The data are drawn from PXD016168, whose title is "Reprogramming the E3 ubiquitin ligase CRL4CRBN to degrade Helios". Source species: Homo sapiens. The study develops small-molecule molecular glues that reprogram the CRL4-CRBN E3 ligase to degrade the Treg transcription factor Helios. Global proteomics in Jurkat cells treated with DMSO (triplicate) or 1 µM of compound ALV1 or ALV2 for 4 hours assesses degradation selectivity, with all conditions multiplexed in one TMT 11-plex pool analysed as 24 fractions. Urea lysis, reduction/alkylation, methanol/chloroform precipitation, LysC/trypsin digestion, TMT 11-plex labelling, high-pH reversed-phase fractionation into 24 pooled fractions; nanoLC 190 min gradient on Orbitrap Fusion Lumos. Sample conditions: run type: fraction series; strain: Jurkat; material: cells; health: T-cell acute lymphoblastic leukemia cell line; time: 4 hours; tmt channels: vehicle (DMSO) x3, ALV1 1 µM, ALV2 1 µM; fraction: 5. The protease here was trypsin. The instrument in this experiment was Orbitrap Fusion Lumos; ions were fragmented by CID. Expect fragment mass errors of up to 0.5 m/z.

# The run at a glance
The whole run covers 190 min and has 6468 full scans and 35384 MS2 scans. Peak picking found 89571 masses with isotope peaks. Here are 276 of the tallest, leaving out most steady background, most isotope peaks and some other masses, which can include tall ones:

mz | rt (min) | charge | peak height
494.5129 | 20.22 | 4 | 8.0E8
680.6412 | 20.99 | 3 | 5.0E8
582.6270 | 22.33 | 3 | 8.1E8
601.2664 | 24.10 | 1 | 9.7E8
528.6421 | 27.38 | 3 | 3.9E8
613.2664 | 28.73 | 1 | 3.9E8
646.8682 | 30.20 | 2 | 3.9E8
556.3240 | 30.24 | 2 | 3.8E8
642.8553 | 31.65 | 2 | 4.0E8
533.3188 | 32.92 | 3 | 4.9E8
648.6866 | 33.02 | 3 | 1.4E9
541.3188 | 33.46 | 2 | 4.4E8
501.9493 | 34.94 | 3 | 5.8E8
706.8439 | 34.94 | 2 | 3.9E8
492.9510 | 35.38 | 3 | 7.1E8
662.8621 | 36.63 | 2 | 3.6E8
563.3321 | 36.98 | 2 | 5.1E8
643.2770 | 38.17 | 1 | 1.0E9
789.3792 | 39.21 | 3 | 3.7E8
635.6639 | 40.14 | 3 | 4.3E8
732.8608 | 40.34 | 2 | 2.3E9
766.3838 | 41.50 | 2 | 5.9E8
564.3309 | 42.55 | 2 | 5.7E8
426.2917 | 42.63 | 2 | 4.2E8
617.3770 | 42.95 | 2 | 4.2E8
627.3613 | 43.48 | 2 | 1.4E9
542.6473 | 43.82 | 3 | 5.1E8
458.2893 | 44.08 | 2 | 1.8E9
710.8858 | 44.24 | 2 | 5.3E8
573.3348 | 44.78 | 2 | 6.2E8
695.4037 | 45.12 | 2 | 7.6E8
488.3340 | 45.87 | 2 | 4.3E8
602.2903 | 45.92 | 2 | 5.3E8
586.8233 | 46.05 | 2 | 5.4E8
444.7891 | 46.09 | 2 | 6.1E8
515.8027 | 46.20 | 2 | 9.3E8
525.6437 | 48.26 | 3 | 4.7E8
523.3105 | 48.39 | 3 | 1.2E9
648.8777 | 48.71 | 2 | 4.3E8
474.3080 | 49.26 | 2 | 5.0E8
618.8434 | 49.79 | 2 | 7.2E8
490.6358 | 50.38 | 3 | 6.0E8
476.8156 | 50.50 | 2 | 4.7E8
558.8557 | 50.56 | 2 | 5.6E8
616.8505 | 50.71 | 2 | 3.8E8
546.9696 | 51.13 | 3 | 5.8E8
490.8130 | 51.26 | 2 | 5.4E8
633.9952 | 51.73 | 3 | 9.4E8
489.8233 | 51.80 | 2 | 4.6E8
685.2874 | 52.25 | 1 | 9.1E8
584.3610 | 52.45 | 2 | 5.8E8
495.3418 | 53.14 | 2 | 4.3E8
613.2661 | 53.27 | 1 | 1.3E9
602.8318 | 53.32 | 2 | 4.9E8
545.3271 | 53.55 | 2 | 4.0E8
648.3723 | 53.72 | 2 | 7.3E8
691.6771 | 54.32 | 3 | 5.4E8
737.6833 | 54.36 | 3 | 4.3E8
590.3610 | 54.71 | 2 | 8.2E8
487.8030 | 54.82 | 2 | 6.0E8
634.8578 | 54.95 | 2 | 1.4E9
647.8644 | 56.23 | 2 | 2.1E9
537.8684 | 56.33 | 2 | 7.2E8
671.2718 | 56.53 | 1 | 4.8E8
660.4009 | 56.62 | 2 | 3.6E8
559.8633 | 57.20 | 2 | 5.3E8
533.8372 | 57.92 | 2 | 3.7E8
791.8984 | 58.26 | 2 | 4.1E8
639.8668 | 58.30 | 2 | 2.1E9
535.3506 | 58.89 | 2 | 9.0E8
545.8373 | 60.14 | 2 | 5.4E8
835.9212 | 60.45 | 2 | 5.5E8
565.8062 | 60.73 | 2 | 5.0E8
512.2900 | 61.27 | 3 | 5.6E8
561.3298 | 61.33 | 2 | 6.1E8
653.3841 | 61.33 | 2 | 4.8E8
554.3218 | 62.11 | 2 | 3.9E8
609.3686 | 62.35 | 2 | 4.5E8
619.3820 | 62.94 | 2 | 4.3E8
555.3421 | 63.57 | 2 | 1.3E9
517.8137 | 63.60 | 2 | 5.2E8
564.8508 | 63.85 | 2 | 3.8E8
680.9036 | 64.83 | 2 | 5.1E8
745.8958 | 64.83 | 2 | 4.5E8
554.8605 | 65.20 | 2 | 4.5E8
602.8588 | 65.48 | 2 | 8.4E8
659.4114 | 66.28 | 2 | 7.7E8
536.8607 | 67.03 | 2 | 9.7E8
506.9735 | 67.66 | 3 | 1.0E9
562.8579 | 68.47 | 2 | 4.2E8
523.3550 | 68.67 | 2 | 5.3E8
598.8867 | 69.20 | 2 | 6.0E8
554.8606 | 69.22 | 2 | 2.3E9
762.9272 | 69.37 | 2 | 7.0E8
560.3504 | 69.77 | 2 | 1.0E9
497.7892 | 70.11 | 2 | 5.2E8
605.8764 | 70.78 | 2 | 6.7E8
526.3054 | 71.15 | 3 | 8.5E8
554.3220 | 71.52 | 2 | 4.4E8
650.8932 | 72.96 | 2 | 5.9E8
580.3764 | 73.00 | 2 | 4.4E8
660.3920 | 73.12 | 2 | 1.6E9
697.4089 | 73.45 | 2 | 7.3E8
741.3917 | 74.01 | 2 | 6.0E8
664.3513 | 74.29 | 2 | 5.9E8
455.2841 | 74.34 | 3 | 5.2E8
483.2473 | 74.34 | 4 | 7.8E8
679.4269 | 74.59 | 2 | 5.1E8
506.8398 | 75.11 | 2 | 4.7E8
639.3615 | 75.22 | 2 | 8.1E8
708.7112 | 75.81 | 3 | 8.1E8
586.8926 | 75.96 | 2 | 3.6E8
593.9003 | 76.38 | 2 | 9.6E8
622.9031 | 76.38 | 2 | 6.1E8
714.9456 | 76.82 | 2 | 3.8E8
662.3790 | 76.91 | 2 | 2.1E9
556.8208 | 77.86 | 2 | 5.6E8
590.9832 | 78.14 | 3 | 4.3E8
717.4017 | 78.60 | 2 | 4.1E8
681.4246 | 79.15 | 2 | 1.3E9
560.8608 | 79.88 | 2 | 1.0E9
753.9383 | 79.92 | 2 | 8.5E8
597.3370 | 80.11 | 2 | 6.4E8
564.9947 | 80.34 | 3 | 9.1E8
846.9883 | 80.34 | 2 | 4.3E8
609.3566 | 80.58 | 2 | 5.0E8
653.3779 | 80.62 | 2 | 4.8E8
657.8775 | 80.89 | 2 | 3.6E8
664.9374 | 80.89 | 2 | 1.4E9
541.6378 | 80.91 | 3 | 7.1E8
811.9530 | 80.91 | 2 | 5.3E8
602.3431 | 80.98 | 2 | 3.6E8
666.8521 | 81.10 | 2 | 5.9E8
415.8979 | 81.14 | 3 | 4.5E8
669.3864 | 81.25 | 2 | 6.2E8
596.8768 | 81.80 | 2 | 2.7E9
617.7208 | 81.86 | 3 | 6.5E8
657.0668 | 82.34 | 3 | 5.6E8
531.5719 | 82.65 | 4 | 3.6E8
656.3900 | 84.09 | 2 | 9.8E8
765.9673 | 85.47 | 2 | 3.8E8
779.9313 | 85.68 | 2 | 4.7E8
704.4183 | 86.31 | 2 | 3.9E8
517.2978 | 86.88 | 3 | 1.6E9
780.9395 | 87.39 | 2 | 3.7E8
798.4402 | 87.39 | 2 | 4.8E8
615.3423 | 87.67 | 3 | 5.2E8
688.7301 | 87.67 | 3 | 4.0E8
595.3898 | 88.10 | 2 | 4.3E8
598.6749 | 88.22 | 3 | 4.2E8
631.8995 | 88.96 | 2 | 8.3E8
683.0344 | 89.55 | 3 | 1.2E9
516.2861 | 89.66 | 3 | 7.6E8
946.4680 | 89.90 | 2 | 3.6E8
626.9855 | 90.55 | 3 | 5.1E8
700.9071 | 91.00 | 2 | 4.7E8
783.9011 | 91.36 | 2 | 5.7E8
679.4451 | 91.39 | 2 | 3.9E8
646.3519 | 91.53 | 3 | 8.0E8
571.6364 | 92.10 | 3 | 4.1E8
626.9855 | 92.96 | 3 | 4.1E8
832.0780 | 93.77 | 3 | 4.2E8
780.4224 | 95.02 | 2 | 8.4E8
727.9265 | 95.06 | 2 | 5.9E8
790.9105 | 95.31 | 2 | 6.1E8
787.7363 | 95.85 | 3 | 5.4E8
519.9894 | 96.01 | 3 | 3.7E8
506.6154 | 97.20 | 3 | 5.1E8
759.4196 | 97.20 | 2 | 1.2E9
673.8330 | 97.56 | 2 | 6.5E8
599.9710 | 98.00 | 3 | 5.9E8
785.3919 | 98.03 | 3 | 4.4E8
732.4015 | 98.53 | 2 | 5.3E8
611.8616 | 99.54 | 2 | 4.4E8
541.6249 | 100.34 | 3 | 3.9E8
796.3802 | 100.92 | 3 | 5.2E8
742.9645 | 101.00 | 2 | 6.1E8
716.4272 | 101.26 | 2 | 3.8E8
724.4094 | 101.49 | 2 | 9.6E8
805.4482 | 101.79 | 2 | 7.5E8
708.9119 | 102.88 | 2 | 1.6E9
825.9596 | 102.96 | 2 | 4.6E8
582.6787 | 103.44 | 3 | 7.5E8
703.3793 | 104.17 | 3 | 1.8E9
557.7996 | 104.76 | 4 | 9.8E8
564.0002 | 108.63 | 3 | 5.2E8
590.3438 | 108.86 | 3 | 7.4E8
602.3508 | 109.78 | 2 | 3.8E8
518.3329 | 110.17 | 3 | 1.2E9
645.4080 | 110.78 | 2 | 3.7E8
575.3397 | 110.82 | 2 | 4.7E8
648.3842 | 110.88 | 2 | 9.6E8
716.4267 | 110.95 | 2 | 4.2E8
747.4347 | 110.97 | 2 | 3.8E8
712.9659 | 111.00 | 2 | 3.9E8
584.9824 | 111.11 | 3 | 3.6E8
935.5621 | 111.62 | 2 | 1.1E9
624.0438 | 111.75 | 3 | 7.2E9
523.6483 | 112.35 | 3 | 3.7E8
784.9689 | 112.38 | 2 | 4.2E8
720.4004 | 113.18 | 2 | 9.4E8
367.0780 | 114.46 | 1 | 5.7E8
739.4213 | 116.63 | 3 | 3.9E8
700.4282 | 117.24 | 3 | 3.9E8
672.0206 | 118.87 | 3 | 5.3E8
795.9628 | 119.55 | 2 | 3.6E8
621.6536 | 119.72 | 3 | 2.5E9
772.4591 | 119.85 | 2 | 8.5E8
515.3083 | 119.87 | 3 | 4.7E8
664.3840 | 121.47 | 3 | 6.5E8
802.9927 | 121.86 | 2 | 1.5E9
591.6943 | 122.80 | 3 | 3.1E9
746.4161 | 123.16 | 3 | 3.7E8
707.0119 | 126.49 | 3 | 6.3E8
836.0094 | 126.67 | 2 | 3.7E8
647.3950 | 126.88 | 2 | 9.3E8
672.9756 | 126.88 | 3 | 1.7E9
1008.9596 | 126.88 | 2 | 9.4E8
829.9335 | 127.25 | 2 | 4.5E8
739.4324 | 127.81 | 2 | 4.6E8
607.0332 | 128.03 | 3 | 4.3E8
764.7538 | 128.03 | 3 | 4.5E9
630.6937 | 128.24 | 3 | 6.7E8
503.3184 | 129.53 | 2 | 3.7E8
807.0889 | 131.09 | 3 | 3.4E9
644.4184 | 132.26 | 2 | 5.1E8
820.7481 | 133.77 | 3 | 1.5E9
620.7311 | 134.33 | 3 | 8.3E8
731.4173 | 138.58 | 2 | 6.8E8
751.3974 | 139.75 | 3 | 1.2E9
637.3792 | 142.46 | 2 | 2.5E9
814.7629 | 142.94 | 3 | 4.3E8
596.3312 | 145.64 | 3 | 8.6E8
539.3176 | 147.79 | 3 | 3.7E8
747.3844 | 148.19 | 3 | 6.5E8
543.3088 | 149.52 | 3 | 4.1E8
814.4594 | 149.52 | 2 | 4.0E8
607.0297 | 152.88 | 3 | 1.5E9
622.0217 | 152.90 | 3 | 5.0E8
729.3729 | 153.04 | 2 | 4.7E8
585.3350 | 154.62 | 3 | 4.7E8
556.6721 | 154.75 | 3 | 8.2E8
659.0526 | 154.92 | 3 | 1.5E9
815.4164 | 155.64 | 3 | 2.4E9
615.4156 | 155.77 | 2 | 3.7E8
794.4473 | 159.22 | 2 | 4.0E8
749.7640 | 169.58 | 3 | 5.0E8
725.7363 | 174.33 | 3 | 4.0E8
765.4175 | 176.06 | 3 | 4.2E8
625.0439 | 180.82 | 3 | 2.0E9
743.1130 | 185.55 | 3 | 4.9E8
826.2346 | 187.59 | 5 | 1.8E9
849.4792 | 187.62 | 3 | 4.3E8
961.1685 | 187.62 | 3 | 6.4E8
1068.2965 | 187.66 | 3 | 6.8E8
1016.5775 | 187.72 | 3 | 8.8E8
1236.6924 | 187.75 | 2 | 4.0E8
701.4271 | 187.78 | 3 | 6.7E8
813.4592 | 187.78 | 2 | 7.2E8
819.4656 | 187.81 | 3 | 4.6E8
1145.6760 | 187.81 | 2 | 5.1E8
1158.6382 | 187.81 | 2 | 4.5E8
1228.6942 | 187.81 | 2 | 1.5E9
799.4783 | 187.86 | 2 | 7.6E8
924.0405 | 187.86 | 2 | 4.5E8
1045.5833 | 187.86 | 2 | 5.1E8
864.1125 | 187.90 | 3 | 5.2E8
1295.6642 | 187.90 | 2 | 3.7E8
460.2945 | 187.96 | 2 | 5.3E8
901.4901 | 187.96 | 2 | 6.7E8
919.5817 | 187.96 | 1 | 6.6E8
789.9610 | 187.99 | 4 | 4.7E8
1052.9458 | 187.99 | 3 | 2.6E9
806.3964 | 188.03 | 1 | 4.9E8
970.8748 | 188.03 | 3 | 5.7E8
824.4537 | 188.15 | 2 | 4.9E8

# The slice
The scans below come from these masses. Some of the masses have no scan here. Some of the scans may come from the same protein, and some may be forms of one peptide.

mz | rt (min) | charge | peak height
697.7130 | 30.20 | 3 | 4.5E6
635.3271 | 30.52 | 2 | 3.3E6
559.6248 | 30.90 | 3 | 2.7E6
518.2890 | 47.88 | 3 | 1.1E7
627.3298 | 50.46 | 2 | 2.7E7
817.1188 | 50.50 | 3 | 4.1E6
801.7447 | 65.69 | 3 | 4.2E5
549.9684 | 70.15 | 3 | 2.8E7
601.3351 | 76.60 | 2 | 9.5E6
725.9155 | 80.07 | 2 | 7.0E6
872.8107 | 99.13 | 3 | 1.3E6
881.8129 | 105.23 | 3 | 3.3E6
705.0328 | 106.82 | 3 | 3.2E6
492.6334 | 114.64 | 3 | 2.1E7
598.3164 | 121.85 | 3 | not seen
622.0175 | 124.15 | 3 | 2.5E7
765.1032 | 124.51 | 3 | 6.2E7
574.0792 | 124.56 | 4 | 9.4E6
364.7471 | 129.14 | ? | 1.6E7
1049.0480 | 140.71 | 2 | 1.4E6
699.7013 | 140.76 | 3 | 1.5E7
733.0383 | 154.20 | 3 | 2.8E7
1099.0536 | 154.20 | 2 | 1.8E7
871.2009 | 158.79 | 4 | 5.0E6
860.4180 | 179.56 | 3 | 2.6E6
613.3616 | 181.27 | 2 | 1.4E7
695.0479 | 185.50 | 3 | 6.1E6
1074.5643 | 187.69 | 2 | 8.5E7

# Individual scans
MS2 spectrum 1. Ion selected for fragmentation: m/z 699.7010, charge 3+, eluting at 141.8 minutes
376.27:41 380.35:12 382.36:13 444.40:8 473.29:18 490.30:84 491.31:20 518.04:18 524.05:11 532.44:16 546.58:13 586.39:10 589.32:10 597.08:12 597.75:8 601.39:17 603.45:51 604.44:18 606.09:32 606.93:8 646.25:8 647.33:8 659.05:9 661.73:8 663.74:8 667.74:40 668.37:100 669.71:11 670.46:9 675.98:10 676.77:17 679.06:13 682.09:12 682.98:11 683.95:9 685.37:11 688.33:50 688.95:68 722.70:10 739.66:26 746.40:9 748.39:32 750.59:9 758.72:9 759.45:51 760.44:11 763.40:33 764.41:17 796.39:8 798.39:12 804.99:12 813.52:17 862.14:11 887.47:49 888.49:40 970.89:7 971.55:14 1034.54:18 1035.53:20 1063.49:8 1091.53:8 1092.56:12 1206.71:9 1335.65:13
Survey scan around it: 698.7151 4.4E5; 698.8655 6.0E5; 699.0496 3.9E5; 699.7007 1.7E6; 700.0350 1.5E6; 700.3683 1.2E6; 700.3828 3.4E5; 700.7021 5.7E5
Explained peaks:
490.30  y2
759.45  b5
603.45  y3 or b9²⁺
887.47  b6
376.27  y1
667.74  b10²⁺
763.40  y4
606.09  y8²⁺
491.31  y2 iso1
1034.54  b7
473.29  y2-NH3
518.04  b7²⁺
764.41  y4 iso1
532.44  y7²⁺
546.58  b8²⁺
382.36  y4²⁺
760.44  b5 iso1
669.71  y9²⁺
589.32  b3
586.39  y3-NH3
659.05  b10-H2O²⁺
1091.53  b8
444.40  b6²⁺
646.25  b4
1063.49  y7
What it could be:
1. [TMT6plex]-VMEGLQFGNEC[Carbamidomethyl]LNK[TMT6plex], 0.99
Source protein: Charged multivesicular body protein 6 (CHMP6, Q96FZ7)

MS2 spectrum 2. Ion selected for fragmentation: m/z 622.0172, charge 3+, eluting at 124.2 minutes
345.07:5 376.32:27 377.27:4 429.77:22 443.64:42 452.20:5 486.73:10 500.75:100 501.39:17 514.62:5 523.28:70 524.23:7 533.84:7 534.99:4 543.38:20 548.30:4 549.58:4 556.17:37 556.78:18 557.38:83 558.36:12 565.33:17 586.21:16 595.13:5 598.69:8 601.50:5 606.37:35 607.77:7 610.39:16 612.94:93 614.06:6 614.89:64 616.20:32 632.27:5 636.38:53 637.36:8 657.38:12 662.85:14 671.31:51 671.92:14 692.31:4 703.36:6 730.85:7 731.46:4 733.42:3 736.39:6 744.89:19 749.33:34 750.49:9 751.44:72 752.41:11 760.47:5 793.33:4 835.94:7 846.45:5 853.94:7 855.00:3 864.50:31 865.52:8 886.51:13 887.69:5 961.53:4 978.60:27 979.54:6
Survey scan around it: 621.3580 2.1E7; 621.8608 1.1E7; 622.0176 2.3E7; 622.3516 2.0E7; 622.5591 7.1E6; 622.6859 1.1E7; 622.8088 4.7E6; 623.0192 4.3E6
Explained peaks:
500.75  b6²⁺
557.38  b7²⁺
751.44  y4
523.28  y2
614.89  b8²⁺
636.38  y3
671.31  b9²⁺
443.64  b5²⁺
749.33  b4
616.20  parent-H2O³⁺
864.50  y5
376.32  y1 or y4²⁺
978.60  y6
744.89  b10²⁺
586.21  b3
886.51  b5
752.41  y4 iso1
750.49  b4 iso1
865.52  y5 iso1
637.36  y3 iso1
524.23  y2 iso1
979.54  y6 iso1
846.45  y5-H2O
887.69  b5 iso1
345.07  b1
760.47  y10²⁺
961.53  y6-NH3
733.42  y4-H2O
What it could be:
1. [TMT6plex]-DLQYHNLDLFK[TMT6plex], 0.99
Source protein: FAST kinase domain-containing protein 2, mitochondrial (FASTKD2, Q9NYY8)

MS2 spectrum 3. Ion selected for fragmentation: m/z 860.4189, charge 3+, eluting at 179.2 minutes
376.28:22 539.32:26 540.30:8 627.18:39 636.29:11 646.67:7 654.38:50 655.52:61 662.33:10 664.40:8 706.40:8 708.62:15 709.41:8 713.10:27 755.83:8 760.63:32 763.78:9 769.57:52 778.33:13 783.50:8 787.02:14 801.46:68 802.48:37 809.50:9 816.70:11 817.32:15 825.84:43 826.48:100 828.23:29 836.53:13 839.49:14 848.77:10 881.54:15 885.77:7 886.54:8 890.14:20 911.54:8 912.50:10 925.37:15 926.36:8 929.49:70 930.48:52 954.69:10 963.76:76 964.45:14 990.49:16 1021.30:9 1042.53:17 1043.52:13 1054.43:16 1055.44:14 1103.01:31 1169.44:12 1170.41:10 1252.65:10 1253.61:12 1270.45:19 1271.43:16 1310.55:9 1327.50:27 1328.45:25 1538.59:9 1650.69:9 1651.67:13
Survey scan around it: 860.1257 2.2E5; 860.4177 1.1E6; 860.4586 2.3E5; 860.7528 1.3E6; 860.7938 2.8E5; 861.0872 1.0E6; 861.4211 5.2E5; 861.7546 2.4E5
Explained peaks:
963.76  b15²⁺
929.49  y5
801.46  y4
655.52  y9²⁺
930.48  y5 iso1
769.57  b12²⁺
654.38  y3
825.84  b13²⁺
627.18  y8²⁺ or b9-H2O²⁺
802.48  y4 iso1
760.63  b12-H2O²⁺
828.23  y12²⁺
713.10  b11²⁺
1327.50  b10
539.32  y2
1328.45  b10 iso1
376.28  y1
890.14  b14²⁺
1270.45  b9
1042.53  y6
1271.43  b9 iso1
1054.43  b7
925.37  b6
778.33  b5
1043.52  y6 iso1
1169.44  b8
912.50  y5-NH3
1170.41  b8 iso1
1252.65  y8
1021.30  b16²⁺
763.78  y11²⁺
1650.69  b13
911.54  y5-H2O
926.36  b6 iso1
540.30  y2 iso1
664.40  b10²⁺
783.50  y4-H2O
What it could be:
1. [TMT6plex]-DDC[Carbamidomethyl]GTFEDTGPLLQFDYK[TMT6plex], 0.99
Source protein: Ribosomal RNA processing protein 1 homolog B (RRP1B, Q14684)

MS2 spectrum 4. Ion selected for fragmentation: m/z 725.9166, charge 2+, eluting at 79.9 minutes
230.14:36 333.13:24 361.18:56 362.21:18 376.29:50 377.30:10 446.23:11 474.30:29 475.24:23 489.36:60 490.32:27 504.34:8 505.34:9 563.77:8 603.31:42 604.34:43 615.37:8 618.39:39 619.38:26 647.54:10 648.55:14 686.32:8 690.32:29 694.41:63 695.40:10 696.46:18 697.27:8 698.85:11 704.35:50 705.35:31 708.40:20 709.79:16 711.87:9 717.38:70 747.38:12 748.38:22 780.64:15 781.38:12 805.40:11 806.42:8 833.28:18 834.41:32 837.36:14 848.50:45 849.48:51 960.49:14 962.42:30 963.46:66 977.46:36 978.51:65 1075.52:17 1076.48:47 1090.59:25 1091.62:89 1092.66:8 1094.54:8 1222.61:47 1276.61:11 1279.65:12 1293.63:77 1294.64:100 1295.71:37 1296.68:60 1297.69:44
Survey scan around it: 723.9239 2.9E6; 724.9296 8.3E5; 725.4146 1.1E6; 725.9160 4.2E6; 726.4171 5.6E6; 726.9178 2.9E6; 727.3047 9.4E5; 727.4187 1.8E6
Explained peaks:
717.38  parent-H2O²⁺
489.36  y2
361.18  b1
704.35  b4
376.29  y1
848.50  y5
603.31  b3
618.39  y3
977.46  y6
962.42  b6
474.30  b2
490.32  y2 iso1
1090.59  y7
333.13  a1
362.21  b1 iso1
833.28  b5
1075.52  b7
960.49  y6-NH3
747.38  y4
446.23  a2
805.40  a5
377.30  y1 iso1
686.32  b4-H2O
What it could be:
1. [TMT6plex]-MIETEELK[TMT6plex], 0.99
Source protein: Centriolin (CNTRL, Q7Z7A1)

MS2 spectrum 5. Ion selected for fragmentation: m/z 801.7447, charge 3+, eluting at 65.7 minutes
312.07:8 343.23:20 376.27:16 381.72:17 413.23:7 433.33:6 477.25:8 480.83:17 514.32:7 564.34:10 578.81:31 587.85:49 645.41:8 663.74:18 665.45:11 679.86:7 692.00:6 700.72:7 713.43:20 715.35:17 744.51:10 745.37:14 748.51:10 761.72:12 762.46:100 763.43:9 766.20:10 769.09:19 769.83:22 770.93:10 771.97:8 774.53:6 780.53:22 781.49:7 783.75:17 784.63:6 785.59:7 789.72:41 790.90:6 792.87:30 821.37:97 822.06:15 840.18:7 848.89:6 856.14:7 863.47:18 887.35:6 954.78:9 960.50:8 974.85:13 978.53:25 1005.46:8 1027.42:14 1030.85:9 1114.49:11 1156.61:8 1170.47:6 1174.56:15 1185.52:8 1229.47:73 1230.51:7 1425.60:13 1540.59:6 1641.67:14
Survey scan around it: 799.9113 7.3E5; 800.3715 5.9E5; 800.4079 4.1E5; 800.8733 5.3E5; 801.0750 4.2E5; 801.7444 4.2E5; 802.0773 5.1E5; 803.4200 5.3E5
Explained peaks:
762.46  y5
821.37  b13²⁺
1229.47  b9
587.85  y9²⁺
578.81  y9-H2O²⁺
792.87  y13-NH3²⁺ or y13-H2O²⁺
978.53  y7
343.23  b1
713.43  b11²⁺
663.74  b10²⁺
863.47  y6
715.35  b4
381.72  y5²⁺
376.27  y1
1174.56  y9
1027.42  b7
745.37  y5-NH3
1641.67  b13
1425.60  b11
1114.49  b8
665.45  y4
564.34  y3
744.51  y5-H2O or y12-NH3²⁺
763.43  y5 iso1
1030.85  y17²⁺
645.41  y10²⁺
477.25  y2
960.50  y7-H2O
1156.61  y9-H2O
1005.46  b17-H2O²⁺
514.32  b7²⁺
679.86  y11-H2O²⁺
1230.51  b9 iso1
1540.59  b12
What it could be:
1. [TMT6plex]-IPC[Carbamidomethyl]DSPQSDPVDTPTSTK[TMT6plex], 0.99
Source protein: Proliferation marker protein Ki-67 (MKI67, P46013)

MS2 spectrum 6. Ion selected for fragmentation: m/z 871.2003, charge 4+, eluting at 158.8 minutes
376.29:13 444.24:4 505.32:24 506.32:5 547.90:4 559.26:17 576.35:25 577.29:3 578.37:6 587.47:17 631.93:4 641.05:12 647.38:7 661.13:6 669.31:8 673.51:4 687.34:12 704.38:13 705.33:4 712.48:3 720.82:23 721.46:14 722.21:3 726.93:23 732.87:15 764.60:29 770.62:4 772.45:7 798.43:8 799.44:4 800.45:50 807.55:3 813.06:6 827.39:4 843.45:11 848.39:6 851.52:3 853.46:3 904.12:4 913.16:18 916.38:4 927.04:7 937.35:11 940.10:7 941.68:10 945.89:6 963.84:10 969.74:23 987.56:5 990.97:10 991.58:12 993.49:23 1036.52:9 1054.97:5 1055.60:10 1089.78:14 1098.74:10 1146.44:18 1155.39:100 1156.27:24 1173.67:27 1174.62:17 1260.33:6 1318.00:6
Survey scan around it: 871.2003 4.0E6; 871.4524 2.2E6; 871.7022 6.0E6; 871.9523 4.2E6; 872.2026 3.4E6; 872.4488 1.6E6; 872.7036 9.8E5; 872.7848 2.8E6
Explained peaks:
1155.39  b19²⁺
800.45  y14²⁺
1173.67  y10
576.35  y3
505.32  y2
993.49  b7
720.82  b10²⁺
913.16  b14²⁺
559.26  y3-NH3
587.47  y10²⁺
1174.62  y10 iso1
1089.78  b18-H2O²⁺
376.29  y1
704.38  y5
687.34  y5-NH3 or y12²⁺
641.05  b9²⁺
941.68  b15²⁺
1098.74  b18²⁺
990.97  b16²⁺
647.38  y4
1260.33  b21²⁺
848.39  y7
813.06  b12²⁺
506.32  y2 iso1
1054.97  b17²⁺
904.12  b14-H2O²⁺
705.33  y5 iso1
547.90  b8²⁺
851.52  a6
577.29  y3 iso1
What it could be:
1. [TMT6plex]-VNLHEGNTWC[Carbamidomethyl]PSSLGVQSLPLDGSGAAEK[TMT6plex], 0.99
Source protein: HEAT repeat-containing protein 6 (HEATR6, Q6AI08)

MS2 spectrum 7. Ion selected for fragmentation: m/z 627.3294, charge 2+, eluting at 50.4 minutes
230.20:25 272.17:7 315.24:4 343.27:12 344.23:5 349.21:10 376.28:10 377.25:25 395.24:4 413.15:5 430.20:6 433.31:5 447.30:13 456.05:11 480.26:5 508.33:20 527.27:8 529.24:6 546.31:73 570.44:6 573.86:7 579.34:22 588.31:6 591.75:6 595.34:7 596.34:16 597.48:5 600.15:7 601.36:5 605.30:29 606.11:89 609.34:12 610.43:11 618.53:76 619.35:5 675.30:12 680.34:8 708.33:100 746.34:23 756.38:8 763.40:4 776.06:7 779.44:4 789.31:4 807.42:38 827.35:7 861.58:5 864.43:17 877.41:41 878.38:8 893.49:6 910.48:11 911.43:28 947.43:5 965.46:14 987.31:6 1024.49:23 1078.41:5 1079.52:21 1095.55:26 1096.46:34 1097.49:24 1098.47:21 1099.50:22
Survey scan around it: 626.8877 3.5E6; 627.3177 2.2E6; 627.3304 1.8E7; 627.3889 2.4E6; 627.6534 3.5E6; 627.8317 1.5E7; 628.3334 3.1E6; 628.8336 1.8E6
Explained peaks:
708.33  b4
618.53  parent-H2O²⁺
546.31  y5
877.41  y8
807.42  b5
377.25  b1
746.34  y7
579.34  b3
1079.52  b8
508.33  b2
864.43  b6
965.46  b7
447.30  y4
675.30  y6
349.21  a1
680.34  a4
878.38  y8 iso1
272.17  y2-NH3
529.24  y5-NH3
480.26  a2
947.43  b7-H2O
779.44  a5
789.31  b5-H2O
What it could be:
1. [TMT6plex]-FMAEVGTNR, 0.99
Source protein: Signal transducer and activator of transcription 6 (STAT6, P42226)

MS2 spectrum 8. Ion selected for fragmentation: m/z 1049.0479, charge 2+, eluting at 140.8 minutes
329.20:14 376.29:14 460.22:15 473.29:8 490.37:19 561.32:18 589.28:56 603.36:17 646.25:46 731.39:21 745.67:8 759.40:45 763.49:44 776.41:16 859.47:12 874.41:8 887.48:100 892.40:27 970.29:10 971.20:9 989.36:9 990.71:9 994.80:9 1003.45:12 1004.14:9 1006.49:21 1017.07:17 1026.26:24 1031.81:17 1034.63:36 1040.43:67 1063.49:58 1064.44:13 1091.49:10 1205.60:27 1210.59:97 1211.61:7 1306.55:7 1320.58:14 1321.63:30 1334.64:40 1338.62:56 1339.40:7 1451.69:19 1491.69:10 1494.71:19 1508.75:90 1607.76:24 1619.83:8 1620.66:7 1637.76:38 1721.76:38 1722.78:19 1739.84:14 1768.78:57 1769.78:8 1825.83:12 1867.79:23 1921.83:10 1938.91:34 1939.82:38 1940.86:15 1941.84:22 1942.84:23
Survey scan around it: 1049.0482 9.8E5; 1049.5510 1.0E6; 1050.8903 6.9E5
Same neutral mass as scan 1, at another charge. Recurring here: that scan's b5, b6, b7, b8, y1, y2, y4 and y7.
Explained peaks:
887.48  b6
1210.59  y8
1508.75  y11
1040.43  parent-H2O²⁺
1063.49  y7
1768.78  y13
589.28  b3
1338.62  y9
646.25  b4
759.40  b5
763.49  y4
1334.64  b10
1637.76  y12
1721.76  b13
1034.63  b7
1321.63  y9-NH3
892.40  y5
1205.60  b9
1607.76  b12
731.39  a5
1006.49  y6
1722.78  b13 iso1
1451.69  y10
490.37  y2
1494.71  b11
561.32  a3
603.36  y3
460.22  b2
1320.58  y9-H2O
376.29  y1
329.20  b1
1064.44  y7 iso1
859.47  a6
1091.49  b8
1491.69  y11-NH3
874.41  y5-H2O
1619.83  y12-H2O
1769.78  y13 iso1
745.67  y11-H2O²⁺
473.29  y2-NH3
1211.61  y8 iso1
1306.55  a10
1620.66  y12-H2O iso1
What it could be:
1. [TMT6plex]-VMEGLQFGNEC[Carbamidomethyl]LNK[TMT6plex], 0.99
Source protein: Charged multivesicular body protein 6 (CHMP6, Q96FZ7)

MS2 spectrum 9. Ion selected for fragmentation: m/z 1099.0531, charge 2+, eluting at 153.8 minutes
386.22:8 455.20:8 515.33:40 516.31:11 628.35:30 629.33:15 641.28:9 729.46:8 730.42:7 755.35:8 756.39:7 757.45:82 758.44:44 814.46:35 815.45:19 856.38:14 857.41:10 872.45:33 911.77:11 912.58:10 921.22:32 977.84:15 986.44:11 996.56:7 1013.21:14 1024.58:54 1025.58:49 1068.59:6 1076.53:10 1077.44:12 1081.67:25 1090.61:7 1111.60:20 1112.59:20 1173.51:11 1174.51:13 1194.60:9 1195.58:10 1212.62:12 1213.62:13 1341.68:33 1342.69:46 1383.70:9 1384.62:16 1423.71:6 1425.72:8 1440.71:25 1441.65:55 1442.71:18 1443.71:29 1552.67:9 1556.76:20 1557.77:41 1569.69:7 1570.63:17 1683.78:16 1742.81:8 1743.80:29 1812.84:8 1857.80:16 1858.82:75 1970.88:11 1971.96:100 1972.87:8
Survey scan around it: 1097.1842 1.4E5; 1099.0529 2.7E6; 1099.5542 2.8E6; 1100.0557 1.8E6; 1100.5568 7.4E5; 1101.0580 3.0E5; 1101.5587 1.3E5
Explained peaks:
757.45  b5
1024.58  b8
758.44  b5 iso1
515.33  b3
814.46  b6
1341.68  b11
628.35  b4
1440.71  y13
1556.76  b13
1111.60  b9
815.45  b6 iso1
1857.80  b15
629.33  b4 iso1
856.38  y7
1212.62  b10
1173.51  y10
516.31  b3 iso1
1970.88  b16
1194.60  b10-H2O
1552.67  y14-NH3
641.28  y5
1383.70  y12
455.20  y4
755.35  y6
1742.81  b14
386.22  b2
729.46  a5
1425.72  b12-NH3
1569.69  y14
996.56  a8
1068.59  y9-H2O
1423.71  y13-NH3
What it could be:
1. [TMT6plex]-GVEIEGPLSTETNWDIAH, 0.99
Source protein: Proteasome subunit beta type-4 (PSMB4, P28070)

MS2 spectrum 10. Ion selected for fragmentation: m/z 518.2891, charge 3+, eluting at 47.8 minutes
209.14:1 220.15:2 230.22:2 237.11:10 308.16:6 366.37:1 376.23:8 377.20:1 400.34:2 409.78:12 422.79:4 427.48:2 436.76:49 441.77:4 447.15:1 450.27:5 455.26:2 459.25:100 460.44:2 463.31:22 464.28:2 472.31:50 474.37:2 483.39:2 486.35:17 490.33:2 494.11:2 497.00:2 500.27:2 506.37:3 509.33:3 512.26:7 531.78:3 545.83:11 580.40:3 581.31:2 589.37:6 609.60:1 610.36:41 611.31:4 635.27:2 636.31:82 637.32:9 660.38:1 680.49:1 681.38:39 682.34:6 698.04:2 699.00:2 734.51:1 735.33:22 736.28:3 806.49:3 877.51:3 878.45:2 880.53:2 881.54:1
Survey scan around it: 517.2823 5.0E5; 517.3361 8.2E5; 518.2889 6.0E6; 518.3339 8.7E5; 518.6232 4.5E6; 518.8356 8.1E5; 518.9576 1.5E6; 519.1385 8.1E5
Explained peaks:
459.25  y6²⁺
636.31  b4
472.31  b7²⁺
436.76  b6²⁺
610.36  y3
681.38  y4
735.33  b5
463.31  y2
409.78  y5²⁺
545.83  b8²⁺
637.32  b4 iso1
376.23  y1
589.37  b9²⁺
682.34  y4 iso1
450.27  b2
611.31  y3 iso1
736.28  b5 iso1
464.28  y2 iso1
377.20  y1 iso1
What it could be:
1. [TMT6plex]-YGADVHAFSK[TMT6plex], 0.99
Source protein: GA-binding protein subunit beta-2 (GABPB2, Q8TAK5)

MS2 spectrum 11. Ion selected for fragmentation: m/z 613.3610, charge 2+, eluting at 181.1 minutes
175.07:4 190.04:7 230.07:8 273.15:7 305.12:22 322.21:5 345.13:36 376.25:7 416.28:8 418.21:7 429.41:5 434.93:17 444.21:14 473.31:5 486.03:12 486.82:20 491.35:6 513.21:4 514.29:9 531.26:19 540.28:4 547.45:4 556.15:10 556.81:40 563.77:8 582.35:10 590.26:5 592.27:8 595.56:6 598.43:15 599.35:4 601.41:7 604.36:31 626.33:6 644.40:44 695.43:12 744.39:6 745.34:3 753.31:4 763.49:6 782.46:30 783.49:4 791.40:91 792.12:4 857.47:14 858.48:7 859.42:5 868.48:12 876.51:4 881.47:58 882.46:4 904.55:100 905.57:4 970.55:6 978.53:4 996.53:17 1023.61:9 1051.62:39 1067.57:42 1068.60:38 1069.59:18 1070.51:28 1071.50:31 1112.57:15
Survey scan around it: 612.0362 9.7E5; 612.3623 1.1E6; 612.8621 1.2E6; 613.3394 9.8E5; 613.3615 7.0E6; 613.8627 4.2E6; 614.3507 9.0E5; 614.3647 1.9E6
Explained peaks:
904.55  b6
791.40  b5
881.47  y7
644.40  b4
1051.62  b7
345.13  b1
604.36  parent-H2O²⁺
782.46  y6
305.12  y2-NH3
531.26  b3
444.21  b2
695.43  y5
582.35  y4
1023.61  a7
416.28  a2
418.21  y3-NH3
763.49  a5
626.33  b4-H2O
322.21  y2
783.49  y6 iso1
175.07  y1
876.51  a6
905.57  b6 iso1
513.21  b3-H2O
882.46  y7 iso1
What it could be:
1. [TMT6plex]-DVSLFLFR, 0.99
Source protein: Cell cycle checkpoint protein RAD17 (RAD17, O75943)

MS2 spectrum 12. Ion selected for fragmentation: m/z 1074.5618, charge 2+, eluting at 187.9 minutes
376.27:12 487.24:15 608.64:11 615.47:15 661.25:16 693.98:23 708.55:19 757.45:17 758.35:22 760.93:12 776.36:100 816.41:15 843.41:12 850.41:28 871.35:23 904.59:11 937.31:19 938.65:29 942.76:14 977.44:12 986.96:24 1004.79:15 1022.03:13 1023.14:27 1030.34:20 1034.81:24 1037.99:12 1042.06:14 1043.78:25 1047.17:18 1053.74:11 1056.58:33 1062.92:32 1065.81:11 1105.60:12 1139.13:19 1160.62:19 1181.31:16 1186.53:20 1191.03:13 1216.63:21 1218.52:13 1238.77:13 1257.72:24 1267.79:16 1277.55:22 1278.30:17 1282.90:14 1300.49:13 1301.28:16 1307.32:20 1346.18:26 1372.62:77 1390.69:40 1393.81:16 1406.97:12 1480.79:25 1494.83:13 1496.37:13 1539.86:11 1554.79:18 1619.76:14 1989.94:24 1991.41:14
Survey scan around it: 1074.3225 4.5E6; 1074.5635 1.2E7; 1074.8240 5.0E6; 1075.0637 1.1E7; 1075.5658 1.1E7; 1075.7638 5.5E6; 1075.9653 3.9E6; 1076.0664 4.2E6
Explained peaks:
776.36  y6
1372.62  b9
1390.69  y11
1257.72  b8
871.35  b5
758.35  b4
1277.55  y10
615.47  a3
1619.76  y13
843.41  a5
1065.81  parent-H2O²⁺
What it could be:
1. [TMT6plex]-WLNDLLC[Carbamidomethyl]LDC[Carbamidomethyl]LNITR, 0.90
Source protein: RNA cytidine acetyltransferase (NAT10, Q9H0A0)

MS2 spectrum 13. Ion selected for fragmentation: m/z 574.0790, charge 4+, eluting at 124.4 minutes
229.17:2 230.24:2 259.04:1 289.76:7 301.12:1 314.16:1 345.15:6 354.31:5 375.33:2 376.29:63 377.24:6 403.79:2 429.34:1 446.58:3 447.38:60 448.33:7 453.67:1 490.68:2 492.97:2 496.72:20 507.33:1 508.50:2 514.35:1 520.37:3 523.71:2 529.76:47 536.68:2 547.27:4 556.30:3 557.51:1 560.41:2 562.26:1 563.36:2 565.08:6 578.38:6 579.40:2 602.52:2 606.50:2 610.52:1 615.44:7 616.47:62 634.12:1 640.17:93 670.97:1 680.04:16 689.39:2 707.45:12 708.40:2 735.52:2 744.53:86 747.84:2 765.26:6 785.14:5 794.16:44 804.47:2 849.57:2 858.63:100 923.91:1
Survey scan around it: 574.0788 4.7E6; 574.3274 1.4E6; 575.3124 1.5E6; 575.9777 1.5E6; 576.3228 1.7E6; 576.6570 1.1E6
Explained peaks:
858.63  b11²⁺
640.17  y9²⁺
744.53  b9²⁺
376.29  y1
447.38  y2
794.16  b10²⁺
680.04  b8²⁺
707.45  y4
615.44  b7²⁺
448.33  y2 iso1
289.76  y3²⁺
377.24  y1 iso1
578.38  y3
565.08  b6²⁺
354.31  y4²⁺
560.41  y3-H2O
579.40  y3 iso1
403.79  y5²⁺
708.40  y4 iso1
689.39  y4-H2O
What it could be:
1. [TMT6plex]-K[TMT6plex]LEGELTEEVEMAK[TMT6plex], 0.99
Source protein: Structural maintenance of chromosomes protein 1A (SMC1A, Q14683)

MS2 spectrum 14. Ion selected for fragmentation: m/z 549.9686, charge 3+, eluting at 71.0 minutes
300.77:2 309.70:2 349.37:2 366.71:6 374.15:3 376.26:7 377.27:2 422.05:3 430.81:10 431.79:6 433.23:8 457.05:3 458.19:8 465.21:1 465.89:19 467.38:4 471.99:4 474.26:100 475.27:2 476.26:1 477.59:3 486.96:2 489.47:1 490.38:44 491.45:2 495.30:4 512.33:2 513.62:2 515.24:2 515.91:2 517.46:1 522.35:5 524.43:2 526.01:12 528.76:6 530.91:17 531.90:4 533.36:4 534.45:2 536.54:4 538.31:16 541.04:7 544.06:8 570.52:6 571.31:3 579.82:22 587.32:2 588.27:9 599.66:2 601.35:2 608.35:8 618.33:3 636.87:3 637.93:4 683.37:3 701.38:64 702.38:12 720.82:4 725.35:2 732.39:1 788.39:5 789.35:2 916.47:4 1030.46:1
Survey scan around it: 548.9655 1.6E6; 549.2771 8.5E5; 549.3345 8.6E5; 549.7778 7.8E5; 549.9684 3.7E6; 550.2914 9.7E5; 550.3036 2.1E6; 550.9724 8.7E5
Explained peaks:
701.38  y11²⁺
490.38  y3
579.82  b10²⁺ or y9²⁺
433.23  y2
608.35  b11²⁺
618.33  b5
601.35  b5-NH3
515.91  y8²⁺
491.45  y3 iso1
What it could be:
1. VFENQEVQAIGGK[TMT6plex], 0.45
Source protein: Cell cycle checkpoint protein RAD17 (RAD17, O75943), if the peptide is right

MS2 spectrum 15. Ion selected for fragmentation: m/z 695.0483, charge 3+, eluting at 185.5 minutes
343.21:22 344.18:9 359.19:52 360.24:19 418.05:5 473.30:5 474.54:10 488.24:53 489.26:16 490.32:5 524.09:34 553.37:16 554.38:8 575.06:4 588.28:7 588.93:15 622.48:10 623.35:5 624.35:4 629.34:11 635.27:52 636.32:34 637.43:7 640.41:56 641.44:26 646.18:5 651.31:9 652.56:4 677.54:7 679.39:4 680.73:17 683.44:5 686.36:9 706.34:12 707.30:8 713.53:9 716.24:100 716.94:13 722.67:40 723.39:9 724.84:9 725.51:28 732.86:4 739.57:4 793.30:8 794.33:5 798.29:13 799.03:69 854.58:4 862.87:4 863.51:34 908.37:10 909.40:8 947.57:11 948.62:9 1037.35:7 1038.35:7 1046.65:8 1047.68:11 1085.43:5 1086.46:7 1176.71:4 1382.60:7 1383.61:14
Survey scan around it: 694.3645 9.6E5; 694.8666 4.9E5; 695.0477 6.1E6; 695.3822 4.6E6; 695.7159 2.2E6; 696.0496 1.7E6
Explained peaks:
640.41  b4
488.24  y4
635.27  y5
359.19  y3
722.67  y13²⁺
524.09  b8²⁺
641.44  b4 iso1
343.21  b1
553.37  b3
489.26  y4 iso1
798.29  b13²⁺
706.34  y6
947.57  b7
622.48  b4-H2O
908.37  y8
713.53  y13-H2O²⁺
724.84  b12²⁺
1046.65  b8
793.30  y7
554.38  b3 iso1
588.28  b9²⁺
1037.35  y9
623.35  b4-H2O iso1
794.33  y7 iso1
What it could be:
1. [TMT6plex]-LPLSPPLVEDSAFEPSR, 0.99
Source protein: Molybdopterin synthase catalytic subunit (MOCS2, O96007)

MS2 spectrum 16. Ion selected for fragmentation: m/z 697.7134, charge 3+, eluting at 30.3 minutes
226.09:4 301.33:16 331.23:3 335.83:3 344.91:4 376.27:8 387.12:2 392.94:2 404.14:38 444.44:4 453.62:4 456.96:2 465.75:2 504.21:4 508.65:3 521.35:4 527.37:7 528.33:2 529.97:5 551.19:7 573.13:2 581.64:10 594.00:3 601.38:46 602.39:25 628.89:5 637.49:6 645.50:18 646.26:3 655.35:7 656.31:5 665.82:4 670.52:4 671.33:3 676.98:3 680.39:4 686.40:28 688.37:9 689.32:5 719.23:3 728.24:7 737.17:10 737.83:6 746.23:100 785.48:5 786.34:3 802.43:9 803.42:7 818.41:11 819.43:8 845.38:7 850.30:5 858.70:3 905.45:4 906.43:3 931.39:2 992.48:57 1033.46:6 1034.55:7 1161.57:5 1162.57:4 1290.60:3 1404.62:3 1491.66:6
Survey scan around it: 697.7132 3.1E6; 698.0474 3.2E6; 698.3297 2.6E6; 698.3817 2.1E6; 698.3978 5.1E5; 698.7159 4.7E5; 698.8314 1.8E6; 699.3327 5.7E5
Explained peaks:
746.23  b11²⁺
601.38  y3
645.50  b9²⁺
301.33  y3²⁺
818.41  b5
737.17  b11-H2O²⁺
581.64  b8²⁺
688.37  y4
802.43  y5
376.27  y1
819.43  b5 iso1
655.35  b4
527.37  b3
1033.46  b7
689.32  y4 iso1
529.97  y7²⁺
1161.57  b8
905.45  b6
1162.57  b8 iso1
504.21  y2
331.23  b1
594.00  y8²⁺
465.75  y6²⁺
528.33  b3 iso1
What it could be:
1. [TMT6plex]-TPVQYSQQQNSPQK[TMT6plex], 0.99
Source protein: Proliferation marker protein Ki-67 (MKI67, P46013)

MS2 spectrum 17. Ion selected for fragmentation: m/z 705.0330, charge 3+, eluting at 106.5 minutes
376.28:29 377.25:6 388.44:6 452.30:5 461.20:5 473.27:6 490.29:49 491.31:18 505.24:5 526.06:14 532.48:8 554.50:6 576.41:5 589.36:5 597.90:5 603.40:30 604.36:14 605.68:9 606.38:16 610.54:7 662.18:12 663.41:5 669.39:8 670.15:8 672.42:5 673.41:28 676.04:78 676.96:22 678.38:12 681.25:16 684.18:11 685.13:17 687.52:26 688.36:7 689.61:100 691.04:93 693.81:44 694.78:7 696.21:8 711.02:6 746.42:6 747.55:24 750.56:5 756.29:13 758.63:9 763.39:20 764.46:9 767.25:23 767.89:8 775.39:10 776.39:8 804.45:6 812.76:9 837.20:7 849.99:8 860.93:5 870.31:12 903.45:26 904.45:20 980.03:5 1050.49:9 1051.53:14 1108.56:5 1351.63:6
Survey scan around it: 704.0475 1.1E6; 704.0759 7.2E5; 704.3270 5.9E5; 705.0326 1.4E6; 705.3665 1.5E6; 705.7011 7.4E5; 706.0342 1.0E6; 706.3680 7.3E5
Relative to scan 8, the neutral mass is about 16.00 Da heavier. The peaks in common include that scan's y1, y2, y3 and y4. Moved by the same mass: scan 8's b4 to 662.18, b5 to 775.39, b6 to 903.45, b7 to 1050.49.
Explained peaks:
676.04  b10²⁺
490.29  y2
603.40  y3
376.28  y1
903.45  b6
763.39  y4
491.31  y2 iso1
526.06  b7²⁺
604.36  y3 iso1
756.29  b11²⁺
662.18  b4
775.39  b5
764.46  y4 iso1
605.68  y8²⁺
812.76  b12²⁺
1050.49  b7
670.15  y9²⁺
532.48  y7²⁺
473.27  y2-NH3
554.50  b8²⁺
377.25  y1 iso1
What it could be:
1. [TMT6plex]-VM[Oxidation]EGLQFGNEC[Carbamidomethyl]LNK[TMT6plex], 0.99
Source protein: Charged multivesicular body protein 6 (CHMP6, Q96FZ7)

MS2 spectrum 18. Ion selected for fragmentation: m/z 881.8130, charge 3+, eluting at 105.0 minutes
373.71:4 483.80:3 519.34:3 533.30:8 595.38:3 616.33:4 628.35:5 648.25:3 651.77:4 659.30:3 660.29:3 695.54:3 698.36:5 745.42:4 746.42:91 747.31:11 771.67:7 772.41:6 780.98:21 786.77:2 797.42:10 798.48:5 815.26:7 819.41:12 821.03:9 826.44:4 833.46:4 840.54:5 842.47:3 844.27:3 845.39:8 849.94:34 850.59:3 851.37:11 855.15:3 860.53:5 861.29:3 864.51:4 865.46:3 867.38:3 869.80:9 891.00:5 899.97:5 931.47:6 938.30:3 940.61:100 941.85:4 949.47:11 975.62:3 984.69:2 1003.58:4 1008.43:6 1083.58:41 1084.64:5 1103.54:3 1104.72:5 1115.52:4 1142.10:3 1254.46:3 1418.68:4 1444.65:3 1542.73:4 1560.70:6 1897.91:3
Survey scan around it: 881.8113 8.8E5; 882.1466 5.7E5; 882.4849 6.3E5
Explained peaks:
940.61  b18-H2O²⁺
746.42  y5
1083.58  b9
849.94  b16²⁺
780.98  y14²⁺
949.47  b18²⁺
747.31  y5 iso1
821.03  b15²⁺
845.39  y6
533.30  b9-H2O²⁺
1560.70  y14
1084.64  b9 iso1
891.00  b17-H2O²⁺
1104.72  y9
840.54  b16-H2O²⁺
899.97  b17²⁺
1003.58  y8
373.71  y5²⁺
826.44  b6
616.33  b4
1542.73  y14-H2O
1897.91  b18
984.69  b8
What it could be:
1. [TMT6plex]-TVGT[Formyl]PIASVPGSTNTGTVPGSEK[TMT6plex], 0.15
2. [TMT6plex]-T[Formyl]VGTPIASVPGSTNTGTVPGSEK[TMT6plex], 0.15
3. [TMT6plex]-TVGTPIAS[Formyl]VPGSTNTGTVPGSEK[TMT6plex], 0.10
Source protein: 26S proteasome non-ATPase regulatory subunit 1 (PSMD1, Q99460), if the peptide is right

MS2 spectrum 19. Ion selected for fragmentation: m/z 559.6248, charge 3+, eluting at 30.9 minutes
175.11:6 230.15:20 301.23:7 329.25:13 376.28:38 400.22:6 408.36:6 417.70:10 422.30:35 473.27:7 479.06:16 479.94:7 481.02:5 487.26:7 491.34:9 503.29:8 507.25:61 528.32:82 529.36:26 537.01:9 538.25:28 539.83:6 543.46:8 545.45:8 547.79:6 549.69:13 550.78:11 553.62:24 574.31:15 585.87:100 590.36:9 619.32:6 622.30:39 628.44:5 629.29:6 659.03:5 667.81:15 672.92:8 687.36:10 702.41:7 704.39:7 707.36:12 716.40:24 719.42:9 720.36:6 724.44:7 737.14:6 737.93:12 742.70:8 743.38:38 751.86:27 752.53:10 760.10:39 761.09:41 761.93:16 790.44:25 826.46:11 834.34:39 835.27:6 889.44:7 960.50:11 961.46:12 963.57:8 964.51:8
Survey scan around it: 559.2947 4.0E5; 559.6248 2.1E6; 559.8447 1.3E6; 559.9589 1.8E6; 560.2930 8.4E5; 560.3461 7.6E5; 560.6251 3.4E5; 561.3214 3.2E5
Explained peaks:
585.87  b8²⁺
528.32  b7²⁺
507.25  y5
834.34  y8
622.30  y6
422.30  b5²⁺
751.86  b12²⁺
716.40  b11²⁺
553.62  parent-H2O³⁺
574.31  b3
667.81  y12²⁺
707.36  b11-H2O²⁺
826.46  b5-NH3
417.70  y8²⁺
687.36  b4
503.29  b2
672.92  b10²⁺
835.27  y8 iso1
629.29  b9²⁺
175.11  y1
737.14  y7
What it could be:
1. [TMT6plex]-LC[Carbamidomethyl]ALRPDDSSSAR, 0.99
Source protein: HEAT repeat-containing protein 6 (HEATR6, Q6AI08)

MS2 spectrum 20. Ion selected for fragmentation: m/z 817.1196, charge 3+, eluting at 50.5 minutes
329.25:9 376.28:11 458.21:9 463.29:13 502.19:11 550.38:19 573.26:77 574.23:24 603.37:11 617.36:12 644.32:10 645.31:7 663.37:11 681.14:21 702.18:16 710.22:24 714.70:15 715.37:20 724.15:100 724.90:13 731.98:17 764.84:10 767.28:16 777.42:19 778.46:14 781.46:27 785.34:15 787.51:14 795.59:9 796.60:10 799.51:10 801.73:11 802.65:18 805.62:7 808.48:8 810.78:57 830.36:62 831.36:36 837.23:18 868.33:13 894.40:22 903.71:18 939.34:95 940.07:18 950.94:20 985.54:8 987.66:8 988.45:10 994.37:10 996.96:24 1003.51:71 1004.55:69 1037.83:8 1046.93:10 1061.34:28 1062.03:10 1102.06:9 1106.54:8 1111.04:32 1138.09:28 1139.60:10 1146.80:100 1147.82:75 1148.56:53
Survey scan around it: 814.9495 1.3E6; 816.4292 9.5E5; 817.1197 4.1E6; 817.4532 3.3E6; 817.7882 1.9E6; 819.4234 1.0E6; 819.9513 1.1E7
Explained peaks:
724.15  b10²⁺
939.34  y14²⁺
573.26  b3
1003.51  y7
830.36  b6
810.78  y11²⁺
831.36  b6 iso1
1061.34  y16²⁺
996.96  y15²⁺
574.23  b3 iso1
894.40  b13²⁺ or y13-H2O²⁺
681.14  y8²⁺
715.37  b5
950.94  b14²⁺
550.38  y3
777.42  y5
837.23  b12²⁺
903.71  y13²⁺
463.29  y2
663.37  y4
376.28  y1
644.32  b4
988.45  b8
329.25  b1
458.21  b2
1037.83  b16²⁺
987.66  y15-H2O²⁺
What it could be:
1. [TMT6plex]-VEDAADSATK[TMT6plex]PENLSSK[TMT6plex], 0.99
Source protein: Proliferation marker protein Ki-67 (MKI67, P46013)

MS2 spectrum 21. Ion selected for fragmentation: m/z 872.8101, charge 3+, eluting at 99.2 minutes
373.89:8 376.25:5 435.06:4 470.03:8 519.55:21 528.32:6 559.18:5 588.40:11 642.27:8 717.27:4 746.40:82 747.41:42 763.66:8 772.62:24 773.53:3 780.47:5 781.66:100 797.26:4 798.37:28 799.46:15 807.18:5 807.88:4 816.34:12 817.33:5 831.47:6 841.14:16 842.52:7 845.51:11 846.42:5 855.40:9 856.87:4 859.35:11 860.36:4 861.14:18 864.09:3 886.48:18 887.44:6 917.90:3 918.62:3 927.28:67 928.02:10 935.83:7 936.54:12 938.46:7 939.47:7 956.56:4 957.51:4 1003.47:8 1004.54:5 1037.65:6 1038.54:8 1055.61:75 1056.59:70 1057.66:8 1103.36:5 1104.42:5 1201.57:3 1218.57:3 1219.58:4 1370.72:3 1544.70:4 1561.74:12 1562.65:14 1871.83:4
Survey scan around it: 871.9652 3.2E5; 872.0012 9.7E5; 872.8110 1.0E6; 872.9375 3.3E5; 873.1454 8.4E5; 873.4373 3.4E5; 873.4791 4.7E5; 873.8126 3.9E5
Explained peaks:
781.66  y14²⁺
746.40  y5
1055.61  b9
927.28  b18-H2O²⁺
747.41  y5 iso1
798.37  b15-H2O²⁺ or b6
772.62  y14-H2O²⁺
886.48  b17²⁺
1561.74  y14
845.51  y6
588.40  b4
373.89  y5²⁺
1003.47  y8
938.46  b8-H2O
1037.65  b9-H2O
528.32  b9²⁺
846.42  y6 iso1
1004.54  y8 iso1
376.25  y1
780.47  b6-H2O
956.56  b8
1544.70  y14-NH3
1219.58  y10
1201.57  y10-H2O
What it could be:
1. [TMT6plex]-TVGTPIASVPGSTN[Deamidated]TGTVPGSEK[TMT6plex], 0.80
Source protein: 26S proteasome non-ATPase regulatory subunit 1 (PSMD1, Q99460), if the peptide is right

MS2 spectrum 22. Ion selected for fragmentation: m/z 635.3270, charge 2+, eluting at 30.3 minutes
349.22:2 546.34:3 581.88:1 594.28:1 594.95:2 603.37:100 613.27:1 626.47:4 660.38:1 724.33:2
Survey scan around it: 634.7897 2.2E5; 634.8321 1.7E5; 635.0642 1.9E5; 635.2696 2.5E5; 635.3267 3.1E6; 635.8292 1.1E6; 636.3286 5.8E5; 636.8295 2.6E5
Explained peaks:
626.47  parent-H2O²⁺
546.34  y5
724.33  b4
What it could be:
1. [TMT6plex]-FM[Oxidation]AEVGTNR, 0.90
Source protein: Signal transducer and activator of transcription 6 (STAT6, P42226)

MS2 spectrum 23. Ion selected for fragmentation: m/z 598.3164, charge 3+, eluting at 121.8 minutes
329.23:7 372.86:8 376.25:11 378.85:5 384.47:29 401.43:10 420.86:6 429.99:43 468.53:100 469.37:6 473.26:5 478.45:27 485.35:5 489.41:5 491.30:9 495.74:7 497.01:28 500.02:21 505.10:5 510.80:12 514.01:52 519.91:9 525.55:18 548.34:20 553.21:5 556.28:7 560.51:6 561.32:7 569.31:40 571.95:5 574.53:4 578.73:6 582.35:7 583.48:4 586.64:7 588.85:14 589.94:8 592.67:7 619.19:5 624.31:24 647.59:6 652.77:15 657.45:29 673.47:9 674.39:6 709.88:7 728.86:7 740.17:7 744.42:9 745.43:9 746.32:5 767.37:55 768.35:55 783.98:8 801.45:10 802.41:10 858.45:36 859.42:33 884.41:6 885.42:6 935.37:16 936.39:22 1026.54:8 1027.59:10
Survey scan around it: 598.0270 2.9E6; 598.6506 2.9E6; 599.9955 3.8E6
Explained peaks:
468.53  y8²⁺
767.37  y6
514.01  b9²⁺
429.99  b7²⁺
858.45  b7
384.47  y6²⁺
497.01  y9²⁺
478.45  b8²⁺
525.55  y10²⁺
935.37  y8
801.45  b6
401.43  b6²⁺
673.47  b4
744.42  b5
372.86  b5²⁺
1026.54  b9
485.35  y3
What it could be:
1. [TMT6plex]-SGLWAGGPAPGQFYR, 0.99
Source protein: Proteasome subunit beta type-4 (PSMB4, P28070)

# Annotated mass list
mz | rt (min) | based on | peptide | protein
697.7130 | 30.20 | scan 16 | [TMT6plex]-TPVQYSQQQNSPQK[TMT6plex] | MKI67
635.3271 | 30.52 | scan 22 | [TMT6plex]-FM[Oxidation]AEVGTNR | STAT6
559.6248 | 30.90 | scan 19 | [TMT6plex]-LC[Carbamidomethyl]ALRPDDSSSAR | HEATR6
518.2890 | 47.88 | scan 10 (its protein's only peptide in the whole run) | [TMT6plex]-YGADVHAFSK[TMT6plex] | GABPB2 (rests on one peptide)
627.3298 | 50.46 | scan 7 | [TMT6plex]-FMAEVGTNR | STAT6
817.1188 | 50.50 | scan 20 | [TMT6plex]-VEDAADSATK[TMT6plex]PENLSSK[TMT6plex] | MKI67
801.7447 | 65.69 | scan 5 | [TMT6plex]-IPC[Carbamidomethyl]DSPQSDPVDTPTSTK[TMT6plex] | MKI67
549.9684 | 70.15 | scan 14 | VFENQEVQAIGGK[TMT6plex] (only a guess) | RAD17, if the peptide is right
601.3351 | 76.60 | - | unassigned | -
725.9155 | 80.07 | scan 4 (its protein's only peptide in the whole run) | [TMT6plex]-MIETEELK[TMT6plex] | CNTRL (rests on one peptide)
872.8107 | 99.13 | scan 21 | [TMT6plex]-TVGTPIASVPGSTN[Deamidated]TGTVPGSEK[TMT6plex] (uncertain) | PSMD1, if the peptide is right
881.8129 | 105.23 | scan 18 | [TMT6plex]-TVGT[Formyl]PIASVPGSTNTGTVPGSEK[TMT6plex] (only a guess) | PSMD1, if the peptide is right
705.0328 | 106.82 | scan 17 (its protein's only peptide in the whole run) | [TMT6plex]-VM[Oxidation]EGLQFGNEC[Carbamidomethyl]LNK[TMT6plex] | CHMP6 (rests on one peptide)
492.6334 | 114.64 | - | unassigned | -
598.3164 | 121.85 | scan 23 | [TMT6plex]-SGLWAGGPAPGQFYR | PSMB4
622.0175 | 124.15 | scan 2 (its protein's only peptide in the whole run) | [TMT6plex]-DLQYHNLDLFK[TMT6plex] | FASTKD2 (rests on one peptide)
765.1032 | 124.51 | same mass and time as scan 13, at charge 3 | [TMT6plex]-K[TMT6plex]LEGELTEEVEMAK[TMT6plex] | SMC1A
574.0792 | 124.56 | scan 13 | [TMT6plex]-K[TMT6plex]LEGELTEEVEMAK[TMT6plex] | SMC1A
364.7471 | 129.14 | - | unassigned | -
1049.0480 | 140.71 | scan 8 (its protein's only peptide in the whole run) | [TMT6plex]-VMEGLQFGNEC[Carbamidomethyl]LNK[TMT6plex] | CHMP6 (rests on one peptide)
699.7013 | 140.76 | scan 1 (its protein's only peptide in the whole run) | [TMT6plex]-VMEGLQFGNEC[Carbamidomethyl]LNK[TMT6plex] | CHMP6 (rests on one peptide)
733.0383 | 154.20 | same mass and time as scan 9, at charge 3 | [TMT6plex]-GVEIEGPLSTETNWDIAH | PSMB4
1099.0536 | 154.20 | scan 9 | [TMT6plex]-GVEIEGPLSTETNWDIAH | PSMB4
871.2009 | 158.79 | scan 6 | [TMT6plex]-VNLHEGNTWC[Carbamidomethyl]PSSLGVQSLPLDGSGAAEK[TMT6plex] | HEATR6
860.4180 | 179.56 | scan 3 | [TMT6plex]-DDC[Carbamidomethyl]GTFEDTGPLLQFDYK[TMT6plex] | RRP1B
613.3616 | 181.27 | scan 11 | [TMT6plex]-DVSLFLFR | RAD17
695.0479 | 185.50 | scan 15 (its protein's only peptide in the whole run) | [TMT6plex]-LPLSPPLVEDSAFEPSR | MOCS2 (rests on one peptide)
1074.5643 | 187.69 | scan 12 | [TMT6plex]-WLNDLLC[Carbamidomethyl]LDC[Carbamidomethyl]LNITR | NAT10

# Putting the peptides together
- Scans 5, 16 and 20: 3 peptides of Proliferation marker protein Ki-67 (MKI67, P46013). These scans cover residues 347-360, 405-421 and 1249-1266 of its 3256 residues.
- Scans 6 and 19: 2 peptides of HEAT repeat-containing protein 6 (HEATR6, Q6AI08). These scans cover residues 37-49 and 351-379 of its 1181 residues.
- Scans 9 and 23: 2 peptides of Proteasome subunit beta type-4 (PSMB4, P28070). These scans cover residues 9-23 and 241-258 of its 264 residues.